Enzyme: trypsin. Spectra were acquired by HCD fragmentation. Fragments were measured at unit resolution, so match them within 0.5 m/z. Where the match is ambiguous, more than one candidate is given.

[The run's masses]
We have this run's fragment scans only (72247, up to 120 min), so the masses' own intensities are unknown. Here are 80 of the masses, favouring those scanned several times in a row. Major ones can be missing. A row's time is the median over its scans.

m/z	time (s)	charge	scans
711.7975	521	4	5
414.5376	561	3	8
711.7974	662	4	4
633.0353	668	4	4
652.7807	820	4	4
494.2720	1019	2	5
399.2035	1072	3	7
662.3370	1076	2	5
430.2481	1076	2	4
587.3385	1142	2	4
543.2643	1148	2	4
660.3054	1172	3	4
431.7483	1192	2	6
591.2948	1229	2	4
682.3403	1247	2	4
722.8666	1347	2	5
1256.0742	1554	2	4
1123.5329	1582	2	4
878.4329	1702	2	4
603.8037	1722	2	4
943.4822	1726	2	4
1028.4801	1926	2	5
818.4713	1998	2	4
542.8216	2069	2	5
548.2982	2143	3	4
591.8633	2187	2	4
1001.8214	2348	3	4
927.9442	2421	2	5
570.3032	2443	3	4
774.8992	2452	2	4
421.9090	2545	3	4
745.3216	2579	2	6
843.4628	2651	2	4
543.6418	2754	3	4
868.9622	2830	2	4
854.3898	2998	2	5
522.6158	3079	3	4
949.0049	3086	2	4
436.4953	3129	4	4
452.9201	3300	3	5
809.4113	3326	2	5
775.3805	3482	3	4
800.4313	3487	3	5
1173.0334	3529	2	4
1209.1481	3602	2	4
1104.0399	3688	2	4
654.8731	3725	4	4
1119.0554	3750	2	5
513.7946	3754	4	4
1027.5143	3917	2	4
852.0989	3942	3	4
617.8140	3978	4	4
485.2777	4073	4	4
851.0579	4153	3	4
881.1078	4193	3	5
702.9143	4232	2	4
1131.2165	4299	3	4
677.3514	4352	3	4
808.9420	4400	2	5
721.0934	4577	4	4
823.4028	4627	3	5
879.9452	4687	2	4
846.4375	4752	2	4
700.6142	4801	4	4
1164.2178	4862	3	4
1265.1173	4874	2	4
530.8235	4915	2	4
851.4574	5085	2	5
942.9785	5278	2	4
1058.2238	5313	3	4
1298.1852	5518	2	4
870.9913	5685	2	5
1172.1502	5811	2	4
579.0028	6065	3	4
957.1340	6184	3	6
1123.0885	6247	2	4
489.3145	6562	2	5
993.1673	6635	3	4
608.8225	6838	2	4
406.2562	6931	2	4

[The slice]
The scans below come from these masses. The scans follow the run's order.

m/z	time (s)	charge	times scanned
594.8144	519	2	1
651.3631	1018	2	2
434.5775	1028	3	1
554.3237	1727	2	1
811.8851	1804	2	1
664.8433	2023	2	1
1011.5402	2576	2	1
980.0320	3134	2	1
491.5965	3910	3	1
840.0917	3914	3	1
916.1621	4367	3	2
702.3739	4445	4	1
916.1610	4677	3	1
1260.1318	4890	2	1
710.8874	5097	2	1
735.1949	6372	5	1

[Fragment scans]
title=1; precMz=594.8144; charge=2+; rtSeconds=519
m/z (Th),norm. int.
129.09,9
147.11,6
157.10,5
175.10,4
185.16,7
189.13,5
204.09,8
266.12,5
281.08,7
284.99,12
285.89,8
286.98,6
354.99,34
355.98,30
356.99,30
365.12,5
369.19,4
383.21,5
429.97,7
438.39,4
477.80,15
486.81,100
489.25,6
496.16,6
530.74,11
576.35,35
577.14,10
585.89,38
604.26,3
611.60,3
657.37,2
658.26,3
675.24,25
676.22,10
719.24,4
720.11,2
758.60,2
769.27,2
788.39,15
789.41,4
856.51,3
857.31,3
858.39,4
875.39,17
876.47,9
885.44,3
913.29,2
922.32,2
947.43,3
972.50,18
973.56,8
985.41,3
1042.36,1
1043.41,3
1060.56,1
Identified fragments: 147.11 = y1 +K; 204.09 = y2 +G; 489.25 = y4 +RE; 576.35 = y5 +S; 675.24 = y6 +V; 788.39 = y7 +L; 875.39 = y8 +S; 438.39 = y8^2+; 972.50 = y9 +P; 486.81 = y9^2+; 530.74 = y10^2+ +S; 856.51 = b8; 985.41 = b9 +E; 129.09 = y1-H2O; 657.37 = y6-H2O; 658.26 = y6-NH3; 858.39 = y8-NH3; 477.80 = y9-H2O^2+; 383.21 = b4-H2O; 496.16 = b5-H2O; 189.13 = a2; 585.89 = precursor-H2O^2+; 676.22 = y6 13C; 789.41 = y7 13C; 876.47 = y8 13C; 973.56 = y9 13C
Rank 1: ESPSLVSREGK
P(correct): 99%

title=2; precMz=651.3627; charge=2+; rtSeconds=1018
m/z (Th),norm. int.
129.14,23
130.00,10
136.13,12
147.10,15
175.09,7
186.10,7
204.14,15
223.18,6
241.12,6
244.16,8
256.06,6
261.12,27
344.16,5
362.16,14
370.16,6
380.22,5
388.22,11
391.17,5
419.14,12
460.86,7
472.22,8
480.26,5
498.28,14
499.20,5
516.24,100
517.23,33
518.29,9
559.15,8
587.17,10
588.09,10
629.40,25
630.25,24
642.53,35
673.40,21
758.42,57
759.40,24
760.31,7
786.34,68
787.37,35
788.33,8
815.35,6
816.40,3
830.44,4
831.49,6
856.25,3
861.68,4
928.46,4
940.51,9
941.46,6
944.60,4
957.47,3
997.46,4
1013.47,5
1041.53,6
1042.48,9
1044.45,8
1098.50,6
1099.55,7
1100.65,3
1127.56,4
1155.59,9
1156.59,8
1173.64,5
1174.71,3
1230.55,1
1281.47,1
Identified fragments: 147.10 = y1 +K; 204.14 = y2 +G; 261.12 = y3 +G; 362.16 = y4 +T; 419.14 = y5 +G; 516.24 = y6 +P; 629.40 = y7 +I; 957.47 = y10 +TLN; 1044.45 = y11 +S; 673.40 = b6; 786.34 = b7 +I; 940.51 = b9 +PG; 1041.53 = b10 +T; 1098.50 = b11 +G; 1155.59 = b12 +G; 129.14 = y1-H2O; 186.10 = y2-H2O; 244.16 = y3-NH3; 344.16 = y4-H2O; 498.28 = y6-H2O; 241.12 = b2-NH3; 758.42 = a7; 1127.56 = a12; 642.53 = precursor-H2O^2+; 517.23 = y6 13C; 787.37 = b7 13C; 941.46 = b9 13C; 1156.59 = b12 13C
Rank 1: TRSTLNIPGTGGK
P(correct): 99%

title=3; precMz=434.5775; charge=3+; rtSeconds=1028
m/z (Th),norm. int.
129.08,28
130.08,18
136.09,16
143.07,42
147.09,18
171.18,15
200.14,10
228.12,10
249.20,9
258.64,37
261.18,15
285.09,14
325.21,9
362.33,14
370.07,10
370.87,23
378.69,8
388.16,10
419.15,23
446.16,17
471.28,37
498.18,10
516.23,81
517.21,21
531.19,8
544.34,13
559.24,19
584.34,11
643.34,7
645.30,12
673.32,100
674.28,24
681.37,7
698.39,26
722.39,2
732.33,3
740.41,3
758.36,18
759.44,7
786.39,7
Same neutral mass as scan 2, in a different charge state and at about the same time. Shared peaks include that scan's b6, b7, y1, y3, y5 and y6.
Identified fragments: 147.09 = y1 +K; 261.18 = y3 +GG; 419.15 = y5 +GT; 516.23 = y6 +P; 258.64 = y6^2+; 446.16 = b4; 559.24 = b5 +L; 673.32 = b6 +N; 786.39 = b7 +I; 129.08 = y1-H2O; 517.21 = y6 13C; 674.28 = b6 13C
Rank 1: TRSTLNIPGTGGK
P(correct): 99%

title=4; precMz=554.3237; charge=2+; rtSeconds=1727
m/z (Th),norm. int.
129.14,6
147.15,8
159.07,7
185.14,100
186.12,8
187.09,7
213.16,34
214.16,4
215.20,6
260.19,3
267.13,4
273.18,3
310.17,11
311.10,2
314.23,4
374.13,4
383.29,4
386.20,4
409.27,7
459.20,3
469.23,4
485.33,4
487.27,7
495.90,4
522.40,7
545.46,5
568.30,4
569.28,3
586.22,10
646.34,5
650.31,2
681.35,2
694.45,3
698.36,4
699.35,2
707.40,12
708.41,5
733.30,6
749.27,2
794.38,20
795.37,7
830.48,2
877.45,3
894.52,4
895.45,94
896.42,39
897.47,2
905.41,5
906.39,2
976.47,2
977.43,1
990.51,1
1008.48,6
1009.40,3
Identified fragments: 147.15 = y1 +K; 681.35 = y6; 794.38 = y7 +L; 895.45 = y8 +T; 1008.48 = y9 +L; 213.16 = b2 +VL; 314.23 = b3 +T; 129.14 = y1-H2O; 877.45 = y8-H2O; 990.51 = y9-H2O; 409.27 = b4-H2O; 185.14 = a2; 545.46 = precursor-H2O^2+; 795.37 = y7 13C; 896.42 = y8 13C; 1009.40 = y9 13C
Rank 1: VLTLANFTTK
P(correct): 99%

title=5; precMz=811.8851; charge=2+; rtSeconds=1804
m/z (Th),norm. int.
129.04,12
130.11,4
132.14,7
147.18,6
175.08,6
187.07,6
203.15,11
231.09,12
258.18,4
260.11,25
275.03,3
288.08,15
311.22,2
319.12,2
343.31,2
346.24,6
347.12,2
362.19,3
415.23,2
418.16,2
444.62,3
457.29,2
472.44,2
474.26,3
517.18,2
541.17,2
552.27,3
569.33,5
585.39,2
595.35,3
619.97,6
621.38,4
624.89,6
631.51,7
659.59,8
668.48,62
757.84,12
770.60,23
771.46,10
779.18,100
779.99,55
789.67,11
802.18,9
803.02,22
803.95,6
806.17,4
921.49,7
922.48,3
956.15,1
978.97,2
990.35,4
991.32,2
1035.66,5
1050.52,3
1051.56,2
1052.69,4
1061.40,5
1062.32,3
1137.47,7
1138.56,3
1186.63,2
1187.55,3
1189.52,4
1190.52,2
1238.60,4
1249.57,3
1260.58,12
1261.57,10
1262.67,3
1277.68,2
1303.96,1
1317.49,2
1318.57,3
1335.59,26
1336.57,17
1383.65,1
Identified fragments: 147.18 = y1 +K; 275.03 = y2 +Q; 346.24 = y3 +A; 474.26 = y4 +Q; 621.38 = y5 +F; 921.49 = y7 +HY; 1050.52 = y8 +E; 1137.47 = y9 +S; 569.33 = y9^2+; 1238.60 = y10 +T; 619.97 = y10^2+; 1335.59 = y11 +P; 668.48 = y11^2+; 288.08 = b2 +TW; 129.04 = y1-H2O; 258.18 = y2-NH3; 1318.57 = y11-NH3; 1260.58 = b10-NH3; 260.11 = a2; 1249.57 = a10; 803.02 = precursor-H2O^2+; 922.48 = y7 13C; 1138.56 = y9 13C; 1261.57 = b10-NH3 13C; 1336.57 = y11 13C
Rank 1: TWPTSEHYFQAQK
P(correct): 99%

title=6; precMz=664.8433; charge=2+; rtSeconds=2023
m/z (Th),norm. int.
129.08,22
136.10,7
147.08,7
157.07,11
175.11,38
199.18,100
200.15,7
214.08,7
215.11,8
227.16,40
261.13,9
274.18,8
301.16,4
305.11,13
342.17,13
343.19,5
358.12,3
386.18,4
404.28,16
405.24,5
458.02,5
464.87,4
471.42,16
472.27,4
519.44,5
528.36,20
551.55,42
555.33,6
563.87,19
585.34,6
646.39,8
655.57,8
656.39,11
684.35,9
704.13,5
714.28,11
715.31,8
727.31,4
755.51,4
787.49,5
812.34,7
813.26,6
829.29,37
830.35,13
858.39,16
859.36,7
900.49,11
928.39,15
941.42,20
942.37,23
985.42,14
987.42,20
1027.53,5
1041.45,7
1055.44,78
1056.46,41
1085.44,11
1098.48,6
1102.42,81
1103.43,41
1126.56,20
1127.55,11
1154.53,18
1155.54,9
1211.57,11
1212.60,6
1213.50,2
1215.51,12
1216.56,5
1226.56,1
Identified fragments: 175.11 = y2 +GV; 274.18 = y3 +V; 858.39 = y9; 987.42 = y10 +E; 1102.42 = y11 +D; 551.55 = y11^2+; 1215.51 = y12 +L; 227.16 = b2 +LL; 342.17 = b3 +D; 684.35 = b6 +EGR; 812.34 = b8 +AG; 941.42 = b9 +E; 1055.44 = b10 +N; 1154.53 = b11 +V; 1211.57 = b12 +G; 157.07 = y2-H2O; 1085.44 = y11-NH3; 199.18 = a2; 727.31 = a7; 1027.53 = a10; 1126.56 = a11; 528.36 = b5 or b10^2+; 859.36 = y9 13C; 1056.46 = b10 13C; 1103.43 = y11 13C; 1155.54 = b11 13C; 1212.60 = b12 13C; 1216.56 = y12 13C
Rank 1: LLDEGRAGENVGV
P(correct): 99%

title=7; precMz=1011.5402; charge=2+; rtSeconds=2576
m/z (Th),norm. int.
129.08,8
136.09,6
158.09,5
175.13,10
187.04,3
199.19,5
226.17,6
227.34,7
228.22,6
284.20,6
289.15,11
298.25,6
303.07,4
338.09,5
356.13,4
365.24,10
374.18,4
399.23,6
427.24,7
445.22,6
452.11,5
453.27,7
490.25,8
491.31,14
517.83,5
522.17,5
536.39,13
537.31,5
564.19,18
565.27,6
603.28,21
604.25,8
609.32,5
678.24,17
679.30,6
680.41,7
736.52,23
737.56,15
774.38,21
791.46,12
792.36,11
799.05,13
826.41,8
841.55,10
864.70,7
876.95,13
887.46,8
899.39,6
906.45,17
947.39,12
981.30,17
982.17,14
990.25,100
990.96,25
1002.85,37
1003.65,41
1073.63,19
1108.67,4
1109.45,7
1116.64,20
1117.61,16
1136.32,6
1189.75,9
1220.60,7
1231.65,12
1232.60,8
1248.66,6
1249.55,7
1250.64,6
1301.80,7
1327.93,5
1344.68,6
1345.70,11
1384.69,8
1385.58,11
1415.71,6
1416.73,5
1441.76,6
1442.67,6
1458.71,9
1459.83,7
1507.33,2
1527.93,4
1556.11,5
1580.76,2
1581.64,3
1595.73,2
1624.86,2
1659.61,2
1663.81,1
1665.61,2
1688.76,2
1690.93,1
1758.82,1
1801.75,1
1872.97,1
Identified fragments: 175.13 = y1 +R; 289.15 = y3 +GG; 445.22 = y5 +GV; 603.28 = y7 +GT; 887.46 = y9 +IK[Carbamyl]; 1116.64 = y12 +ASA; 1231.65 = y13 +D; 1344.68 = y14 +L; 1458.71 = y15 +N; 298.25 = b3 +LLA; 564.19 = b5 +EH; 678.24 = b6 +N; 791.46 = b7 +L; 906.45 = b8 +D; 1248.66 = b12; 158.09 = y1-NH3; 1441.76 = y15-NH3; 199.19 = a2; 399.23 = a4; 536.39 = a5; 1220.60 = a12; 774.38 = y8 or b7-NH3; 1002.85 = precursor-H2O^2+; 565.27 = b5 13C; 604.25 = y7 13C; 679.30 = b6 13C; 1117.61 = y12 13C; 1232.60 = y13 13C; 1442.67 = y15-NH3 13C
Rank 1: LLAEHNLDASAIK[Carbamyl]GTGVGGR
P(correct): 90%

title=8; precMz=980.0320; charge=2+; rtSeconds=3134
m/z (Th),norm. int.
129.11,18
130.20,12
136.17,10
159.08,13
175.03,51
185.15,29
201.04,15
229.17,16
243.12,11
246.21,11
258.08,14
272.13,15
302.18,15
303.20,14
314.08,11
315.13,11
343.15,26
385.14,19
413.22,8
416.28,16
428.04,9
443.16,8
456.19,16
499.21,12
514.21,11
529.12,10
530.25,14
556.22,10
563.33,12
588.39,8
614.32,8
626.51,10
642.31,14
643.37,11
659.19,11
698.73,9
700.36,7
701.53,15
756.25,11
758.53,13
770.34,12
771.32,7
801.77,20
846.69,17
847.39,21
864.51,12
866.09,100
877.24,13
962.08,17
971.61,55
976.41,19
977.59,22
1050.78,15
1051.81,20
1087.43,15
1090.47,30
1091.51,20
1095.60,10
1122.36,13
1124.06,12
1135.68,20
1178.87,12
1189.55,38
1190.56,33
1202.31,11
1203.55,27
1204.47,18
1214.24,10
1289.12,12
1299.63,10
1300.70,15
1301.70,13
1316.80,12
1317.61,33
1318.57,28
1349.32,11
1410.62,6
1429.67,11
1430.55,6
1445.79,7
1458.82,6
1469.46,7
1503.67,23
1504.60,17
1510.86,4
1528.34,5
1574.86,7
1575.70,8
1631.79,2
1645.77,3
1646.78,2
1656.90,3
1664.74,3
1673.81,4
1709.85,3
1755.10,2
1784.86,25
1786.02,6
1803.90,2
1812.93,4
Identified fragments: 175.03 = y1 +R; 416.28 = y3 +IK; 563.33 = y4 +F; 864.51 = y7 +TAE; 977.59 = y8 +L; 1203.55 = y10 +PE; 1316.80 = y11 +L; 1445.79 = y12 +E; 866.09 = y14^2+ +ER; 229.17 = b2 +VE; 514.21 = b4 +ER; 756.25 = b6 +EL; 1095.60 = b9 +PEL; 1656.90 = b14; 1784.86 = b15 +K; 847.39 = y7-NH3; 1299.63 = y11-NH3; 201.04 = a2; 1204.47 = y10 13C; 1786.02 = b15 13C
Rank 1: VEERELPELTAEFIKR
P(correct): 99%

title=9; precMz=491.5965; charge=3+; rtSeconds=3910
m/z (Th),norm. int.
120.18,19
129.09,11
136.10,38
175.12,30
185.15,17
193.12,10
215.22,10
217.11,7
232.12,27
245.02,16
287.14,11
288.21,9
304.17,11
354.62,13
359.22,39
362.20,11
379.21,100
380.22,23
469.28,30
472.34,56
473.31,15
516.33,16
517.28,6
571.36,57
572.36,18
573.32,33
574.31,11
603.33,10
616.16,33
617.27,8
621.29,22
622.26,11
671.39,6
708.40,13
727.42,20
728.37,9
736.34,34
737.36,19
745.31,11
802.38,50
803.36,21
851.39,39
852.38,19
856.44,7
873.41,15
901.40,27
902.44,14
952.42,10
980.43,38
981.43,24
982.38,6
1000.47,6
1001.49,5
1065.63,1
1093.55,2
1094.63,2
Identified fragments: no assignments
Rank 1: unassigned

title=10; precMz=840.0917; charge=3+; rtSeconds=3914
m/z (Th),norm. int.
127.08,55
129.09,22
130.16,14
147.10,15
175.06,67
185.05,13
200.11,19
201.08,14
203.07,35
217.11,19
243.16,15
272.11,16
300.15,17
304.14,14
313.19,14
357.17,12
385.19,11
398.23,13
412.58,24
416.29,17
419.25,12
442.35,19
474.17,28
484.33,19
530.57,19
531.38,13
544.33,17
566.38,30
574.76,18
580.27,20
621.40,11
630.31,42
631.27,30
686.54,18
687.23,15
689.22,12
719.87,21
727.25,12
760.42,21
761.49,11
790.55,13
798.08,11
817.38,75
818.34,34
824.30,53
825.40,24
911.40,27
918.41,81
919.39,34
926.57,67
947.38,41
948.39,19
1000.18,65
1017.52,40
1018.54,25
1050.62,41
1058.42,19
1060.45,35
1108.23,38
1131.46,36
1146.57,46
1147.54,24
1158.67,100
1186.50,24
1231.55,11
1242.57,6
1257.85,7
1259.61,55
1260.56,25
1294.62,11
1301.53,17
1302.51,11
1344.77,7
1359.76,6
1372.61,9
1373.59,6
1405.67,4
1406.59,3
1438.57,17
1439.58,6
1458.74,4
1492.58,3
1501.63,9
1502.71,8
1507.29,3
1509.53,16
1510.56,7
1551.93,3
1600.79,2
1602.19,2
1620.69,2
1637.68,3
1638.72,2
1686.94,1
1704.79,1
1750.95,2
Identified fragments: 147.10 = y1 +K; 416.29 = y4 +GLV; 544.33 = y6 +GA; 760.42 = y8 +ES; 817.38 = y9 +G; 918.41 = y10 +T; 1017.52 = y11 +V; 1146.57 = y12 +E; 1259.61 = y13 +L; 1458.74 = y15 +AQ; 689.22 = b5; 947.38 = b7 +EE; 474.17 = b7^2+; 1060.45 = b8 +I; 1131.46 = b9 +A; 566.38 = b9^2+; 1372.61 = b11 +QL; 687.23 = b11^2+; 1501.63 = b12 +E; 1600.79 = b13 +V; 1186.50 = b22^2+; 129.09 = y1-H2O; 398.23 = y4-H2O; 1242.57 = b10-NH3; 1231.55 = a10; 621.40 = y13-H2O^2+ or b10-H2O^2+; 630.31 = y13^2+ or b10^2+; 761.49 = y8 13C; 919.39 = y10 13C; 948.39 = b7 13C; 1018.54 = y11 13C; 1147.54 = y12 13C; 1260.56 = y13 13C; 1373.59 = b11 13C; 1502.71 = b12 13C
Rank 1: MQK[Acetyl]MQEEIAQLEVTGESGAGLVK
P(correct): 70%
Runners-up: another sequence or form [30%]

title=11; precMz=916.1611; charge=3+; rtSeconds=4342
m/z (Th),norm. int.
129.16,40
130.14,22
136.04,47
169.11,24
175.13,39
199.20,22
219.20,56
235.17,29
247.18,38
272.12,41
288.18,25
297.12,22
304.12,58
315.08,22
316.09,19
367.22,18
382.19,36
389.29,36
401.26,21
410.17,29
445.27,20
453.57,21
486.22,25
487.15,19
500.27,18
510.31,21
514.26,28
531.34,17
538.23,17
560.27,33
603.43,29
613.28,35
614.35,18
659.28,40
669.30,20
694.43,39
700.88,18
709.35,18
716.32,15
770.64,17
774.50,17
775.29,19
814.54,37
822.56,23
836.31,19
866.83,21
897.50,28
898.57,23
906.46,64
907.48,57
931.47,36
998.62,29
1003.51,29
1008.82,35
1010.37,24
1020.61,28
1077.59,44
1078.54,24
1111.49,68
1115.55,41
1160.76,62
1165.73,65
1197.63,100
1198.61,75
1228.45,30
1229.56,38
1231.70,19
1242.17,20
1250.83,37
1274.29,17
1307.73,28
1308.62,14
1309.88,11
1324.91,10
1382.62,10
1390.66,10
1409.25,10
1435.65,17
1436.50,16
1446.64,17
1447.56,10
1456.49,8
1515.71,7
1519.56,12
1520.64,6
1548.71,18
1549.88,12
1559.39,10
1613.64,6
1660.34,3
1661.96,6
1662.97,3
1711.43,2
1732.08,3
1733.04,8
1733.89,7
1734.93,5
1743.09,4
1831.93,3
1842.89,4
Identified fragments: 175.13 = y1 +R; 288.18 = y2 +L; 401.26 = y3 +I; 500.27 = y4 +V; 694.43 = y6 +GH; 906.46 = y8 +PD; 1020.61 = y9 +N; 1077.59 = y10 +G; 1307.73 = y12 +TQ[Deamidated]; 1435.65 = y13 +Q; 1548.71 = y14 +L; 775.29 = y14^2+; 1661.96 = y15 +L; 1733.04 = y16 +A; 866.83 = y16^2+; 1831.93 = y17 +V; 1008.82 = y19^2+ +GQ; 1165.73 = y22^2+ +NQA; 1250.83 = y24^2+ +GI; 247.18 = b2 +FV; 304.12 = b3 +G; 531.34 = b5 +IN; 659.28 = b6 +Q; 1003.51 = y9-NH3; 709.35 = y13-H2O^2+; 822.56 = y15-H2O^2+; 514.26 = b5-NH3; 897.50 = b9-H2O; 219.20 = a2; 1078.54 = y10 13C; 1308.62 = y12 13C; 1436.50 = y13 13C; 1549.88 = y14 13C; 1662.97 = y15 13C; 1733.89 = y16 13C
Rank 1: FVGINQAGQVALLQTQ[Deamidated]GNPDGHVILR
P(correct): 75%
Runners-up: FVGINQAGQVALLQ[Deamidated]TQGNPDGHVILR [15%]; FVGINQAGQVALLQTQGN[Deamidated]PDGHVILR [5%]
Positional isomers that this scan does not fully resolve.

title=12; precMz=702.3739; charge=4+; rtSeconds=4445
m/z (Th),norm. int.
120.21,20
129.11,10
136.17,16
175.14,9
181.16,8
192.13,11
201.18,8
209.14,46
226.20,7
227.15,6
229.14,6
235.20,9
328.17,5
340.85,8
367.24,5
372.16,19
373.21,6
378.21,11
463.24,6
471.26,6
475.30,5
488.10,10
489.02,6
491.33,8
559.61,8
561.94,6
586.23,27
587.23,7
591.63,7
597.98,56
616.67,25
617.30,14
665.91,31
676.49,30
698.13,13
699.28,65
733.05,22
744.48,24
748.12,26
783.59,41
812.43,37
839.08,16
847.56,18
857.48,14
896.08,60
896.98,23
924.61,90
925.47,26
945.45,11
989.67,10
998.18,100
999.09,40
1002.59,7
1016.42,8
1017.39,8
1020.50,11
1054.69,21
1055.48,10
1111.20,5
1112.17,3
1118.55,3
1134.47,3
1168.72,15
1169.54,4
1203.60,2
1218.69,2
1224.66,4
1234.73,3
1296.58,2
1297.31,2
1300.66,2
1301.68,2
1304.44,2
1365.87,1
Identified fragments: 175.14 = y1 +R; 475.30 = y4 +NSV; 945.45 = y8; 676.49 = y11^2+ +HRL; 733.05 = y12^2+ +L; 783.59 = y13^2+ +T; 847.56 = y14^2+ +Q; 896.08 = y15^2+ +P; 597.98 = y15^3+; 924.61 = y16^2+ +G; 616.67 = y16^3+; 998.18 = y17^2+ +F; 665.91 = y17^3+; 1054.69 = y18^2+ +I; 1111.20 = y19^2+ +I; 1168.72 = y20^2+ +D; 209.14 = b2 +AH; 372.16 = b3 +Y; 471.26 = b4 +V; 586.23 = b5 +D; 699.28 = b6 +I; 812.43 = b7 +I; 1016.42 = b9 +FG; 1224.66 = b11-NH3; 698.13 = precursor-H2O^4+; 120.21 = imm. F; 136.17 = imm. Y; 373.21 = b3 13C; 587.23 = b5 13C
Rank 1: AHYVDIIFGPQTLHRLPEMINSVR
P(correct): 99%

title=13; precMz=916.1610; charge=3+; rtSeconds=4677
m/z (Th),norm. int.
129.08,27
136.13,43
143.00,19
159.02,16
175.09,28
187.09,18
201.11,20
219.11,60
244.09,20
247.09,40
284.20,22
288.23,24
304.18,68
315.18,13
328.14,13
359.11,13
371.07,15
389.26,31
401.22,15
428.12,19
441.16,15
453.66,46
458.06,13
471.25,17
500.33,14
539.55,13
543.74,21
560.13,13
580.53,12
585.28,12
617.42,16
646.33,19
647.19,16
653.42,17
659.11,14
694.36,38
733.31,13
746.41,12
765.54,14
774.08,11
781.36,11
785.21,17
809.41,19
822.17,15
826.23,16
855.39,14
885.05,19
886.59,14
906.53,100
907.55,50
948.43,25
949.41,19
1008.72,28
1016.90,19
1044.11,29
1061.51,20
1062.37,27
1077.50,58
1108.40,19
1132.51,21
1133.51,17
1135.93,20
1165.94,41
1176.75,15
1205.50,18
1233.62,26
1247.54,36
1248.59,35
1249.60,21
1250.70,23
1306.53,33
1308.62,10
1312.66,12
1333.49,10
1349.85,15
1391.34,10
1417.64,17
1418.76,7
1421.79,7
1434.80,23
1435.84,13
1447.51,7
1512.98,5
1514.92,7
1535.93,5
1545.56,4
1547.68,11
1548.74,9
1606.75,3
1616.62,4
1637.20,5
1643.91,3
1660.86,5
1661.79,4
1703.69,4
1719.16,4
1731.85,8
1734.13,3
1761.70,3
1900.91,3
Identified fragments: 175.09 = y1 +R; 288.23 = y2 +L; 401.22 = y3 +I; 201.11 = y3^2+; 500.33 = y4 +V; 694.36 = y6 +GH; 809.41 = y7 +D; 906.53 = y8 +P; 453.66 = y8^2+; 1077.50 = y10 +GN; 539.55 = y10^2+; 1205.50 = y11 +Q; 1306.53 = y12 +T; 1434.80 = y13 +Q; 1547.68 = y14 +L; 1660.86 = y15 +L; 1731.85 = y16 +A; 1008.72 = y19^2+ +GQV; 1044.11 = y20^2+ +A; 1108.40 = y21^2+ +Q; 1165.94 = y22^2+ +N[Deamidated]; 1250.70 = y24^2+ +GI; 247.09 = b2 +FV; 304.18 = b3 +G; 1312.66 = b13; 765.54 = y14-H2O^2+; 1643.91 = y15-NH3; 219.11 = a2; 389.26 = a4; 907.55 = y8 13C; 1435.84 = y13 13C; 1548.74 = y14 13C; 1661.79 = y15 13C
Rank 1: FVGIN[Deamidated]QAGQVALLQTQGNPDGHVILR
P(correct): 50%
Runners-up: FVGINQ[Deamidated]AGQVALLQTQGNPDGHVILR [35%]; FVGINQAGQ[Deamidated]VALLQTQGNPDGHVILR [10%]
Positional isomers that this scan does not fully resolve.

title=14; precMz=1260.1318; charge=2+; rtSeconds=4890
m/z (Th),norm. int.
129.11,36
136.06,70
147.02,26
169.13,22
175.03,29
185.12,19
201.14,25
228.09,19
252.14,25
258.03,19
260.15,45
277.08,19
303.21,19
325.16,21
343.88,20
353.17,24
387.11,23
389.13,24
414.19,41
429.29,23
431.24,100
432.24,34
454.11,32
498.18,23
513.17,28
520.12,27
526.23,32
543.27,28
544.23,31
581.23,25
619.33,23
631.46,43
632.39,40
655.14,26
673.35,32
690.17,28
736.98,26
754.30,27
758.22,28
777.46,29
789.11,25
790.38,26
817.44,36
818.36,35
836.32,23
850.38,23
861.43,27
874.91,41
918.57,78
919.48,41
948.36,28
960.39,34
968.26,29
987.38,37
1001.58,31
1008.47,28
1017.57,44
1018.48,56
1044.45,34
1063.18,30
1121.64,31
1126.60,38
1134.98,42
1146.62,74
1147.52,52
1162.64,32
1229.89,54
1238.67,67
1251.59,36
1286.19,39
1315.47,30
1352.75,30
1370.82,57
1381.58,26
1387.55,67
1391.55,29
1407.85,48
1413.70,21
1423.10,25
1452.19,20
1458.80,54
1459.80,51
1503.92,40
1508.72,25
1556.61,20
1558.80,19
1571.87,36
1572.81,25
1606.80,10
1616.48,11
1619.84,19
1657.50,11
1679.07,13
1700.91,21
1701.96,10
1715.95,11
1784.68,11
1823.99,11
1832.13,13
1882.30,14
Identified fragments: 147.02 = y1 +K; 631.46 = y7; 817.44 = y9 +GE; 918.57 = y10 +T; 1017.57 = y11 +V; 1146.62 = y12 +E; 1458.80 = y15 +AQL; 1571.87 = y16 +I; 1700.91 = y17 +E; 260.15 = b2 +MQ; 431.24 = b3 +K[Carbamyl]; 948.36 = b7; 129.11 = y1-H2O; 777.46 = y16-H2O^2+; 414.19 = b3-NH3; 673.35 = b5-NH3; 1044.45 = b8-NH3; 544.23 = b4-H2O or y6; 432.24 = b3 13C; 919.48 = y10 13C; 1147.52 = y12 13C; 1459.80 = y15 13C; 1572.81 = y16 13C; 1701.96 = y17 13C
Rank 1: MQK[Carbamyl]MQEEIAQLEVTGESGAGLVK
P(correct): 90%

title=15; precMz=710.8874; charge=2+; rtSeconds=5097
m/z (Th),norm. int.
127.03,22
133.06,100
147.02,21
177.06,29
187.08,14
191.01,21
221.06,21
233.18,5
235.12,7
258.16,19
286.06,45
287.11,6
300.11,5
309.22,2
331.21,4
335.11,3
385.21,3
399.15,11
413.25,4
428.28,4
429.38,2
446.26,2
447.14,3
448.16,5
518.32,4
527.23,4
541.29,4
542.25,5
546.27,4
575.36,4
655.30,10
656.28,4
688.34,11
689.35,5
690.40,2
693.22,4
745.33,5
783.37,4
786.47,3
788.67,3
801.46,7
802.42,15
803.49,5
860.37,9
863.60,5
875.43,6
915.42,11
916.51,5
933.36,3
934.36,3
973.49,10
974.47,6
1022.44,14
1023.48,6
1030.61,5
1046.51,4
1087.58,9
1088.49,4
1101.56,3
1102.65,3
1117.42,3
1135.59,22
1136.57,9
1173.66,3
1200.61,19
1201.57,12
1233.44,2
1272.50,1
Identified fragments: 221.06 = y2 +MA; 335.11 = y4 +GG; 448.16 = y5 +L; 875.43 = y9; 1022.44 = y10 +F; 1135.59 = y11 +I; 286.06 = b2 +VW; 399.15 = b3 +I; 546.27 = b4 +F; 860.37 = b7 +KGE; 973.49 = b8 +I; 1200.61 = b11 +LGG; 258.16 = a2; 518.32 = a4; 974.47 = b8 13C; 1023.48 = y10 13C; 1136.57 = y11 13C; 1201.57 = b11 13C
Rank 1: VWIFKGEILGGMA
P(correct): 99%

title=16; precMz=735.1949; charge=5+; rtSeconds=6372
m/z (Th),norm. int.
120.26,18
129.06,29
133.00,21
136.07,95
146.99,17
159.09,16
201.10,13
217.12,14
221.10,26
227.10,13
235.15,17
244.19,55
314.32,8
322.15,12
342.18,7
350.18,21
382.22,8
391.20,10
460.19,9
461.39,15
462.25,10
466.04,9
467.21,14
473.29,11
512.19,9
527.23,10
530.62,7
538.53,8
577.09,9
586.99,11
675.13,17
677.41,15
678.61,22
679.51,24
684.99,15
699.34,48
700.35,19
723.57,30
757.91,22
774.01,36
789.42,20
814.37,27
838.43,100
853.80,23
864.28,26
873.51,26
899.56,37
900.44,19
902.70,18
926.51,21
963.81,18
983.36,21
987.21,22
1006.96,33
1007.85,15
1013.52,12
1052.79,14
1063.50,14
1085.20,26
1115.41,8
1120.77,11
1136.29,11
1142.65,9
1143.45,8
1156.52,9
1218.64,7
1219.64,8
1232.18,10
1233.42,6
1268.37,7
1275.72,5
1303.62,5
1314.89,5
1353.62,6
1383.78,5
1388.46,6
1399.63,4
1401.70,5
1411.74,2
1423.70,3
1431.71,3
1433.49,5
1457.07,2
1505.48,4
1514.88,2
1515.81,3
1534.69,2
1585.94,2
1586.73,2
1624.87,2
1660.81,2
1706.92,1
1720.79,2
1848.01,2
Identified fragments: 146.99 = y1 +K; 244.19 = y2 +P; 391.20 = y3 +F; 789.42 = y7; 473.29 = y8^2+ +R; 586.99 = y10^2+ +NI; 723.57 = y13^2+ +GTD; 774.01 = y14^2+ +T; 1353.62 = y24^2+; 926.51 = y25^3+ +A; 983.36 = y27^3+ +GL; 1052.79 = y29^3+ +HA; 1085.20 = y30^3+ +P; 221.10 = b2 +YG; 322.15 = b3 +T; 699.34 = b14^2+; 1063.50 = b20^2+; 129.06 = y1-H2O; 227.10 = y2-NH3; 1006.96 = b19^2+ or y28^3+; 120.26 = imm. F; 136.07 = imm. Y
Rank 1: YGTPPHAGLAFGLDRLTMLLTGTDNIRDVIAFPK as its M+1 isotope
P(correct): 98%

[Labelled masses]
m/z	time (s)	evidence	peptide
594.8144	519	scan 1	ESPSLVSREGK
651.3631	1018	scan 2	TRSTLNIPGTGGK
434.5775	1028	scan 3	TRSTLNIPGTGGK
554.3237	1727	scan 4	VLTLANFTTK
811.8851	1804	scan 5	TWPTSEHYFQAQK
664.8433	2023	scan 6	LLDEGRAGENVGV
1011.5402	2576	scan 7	LLAEHNLDASAIK[Carbamyl]GTGVGGR
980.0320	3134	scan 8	VEERELPELTAEFIKR
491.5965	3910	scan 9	unassigned
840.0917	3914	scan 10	MQK[Acetyl]MQEEIAQLEVTGESGAGLVK (uncertain)
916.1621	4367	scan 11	FVGINQAGQVALLQTQ[Deamidated]GNPDGHVILR (site uncertain)
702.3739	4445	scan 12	AHYVDIIFGPQTLHRLPEMINSVR
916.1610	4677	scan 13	FVGIN[Deamidated]QAGQVALLQTQGNPDGHVILR (site uncertain)
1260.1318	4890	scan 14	MQK[Carbamyl]MQEEIAQLEVTGESGAGLVK
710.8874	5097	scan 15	VWIFKGEILGGMA
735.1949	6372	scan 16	YGTPPHAGLAFGLDRLTMLLTGTDNIRDVIAFPK as its M+1 isotope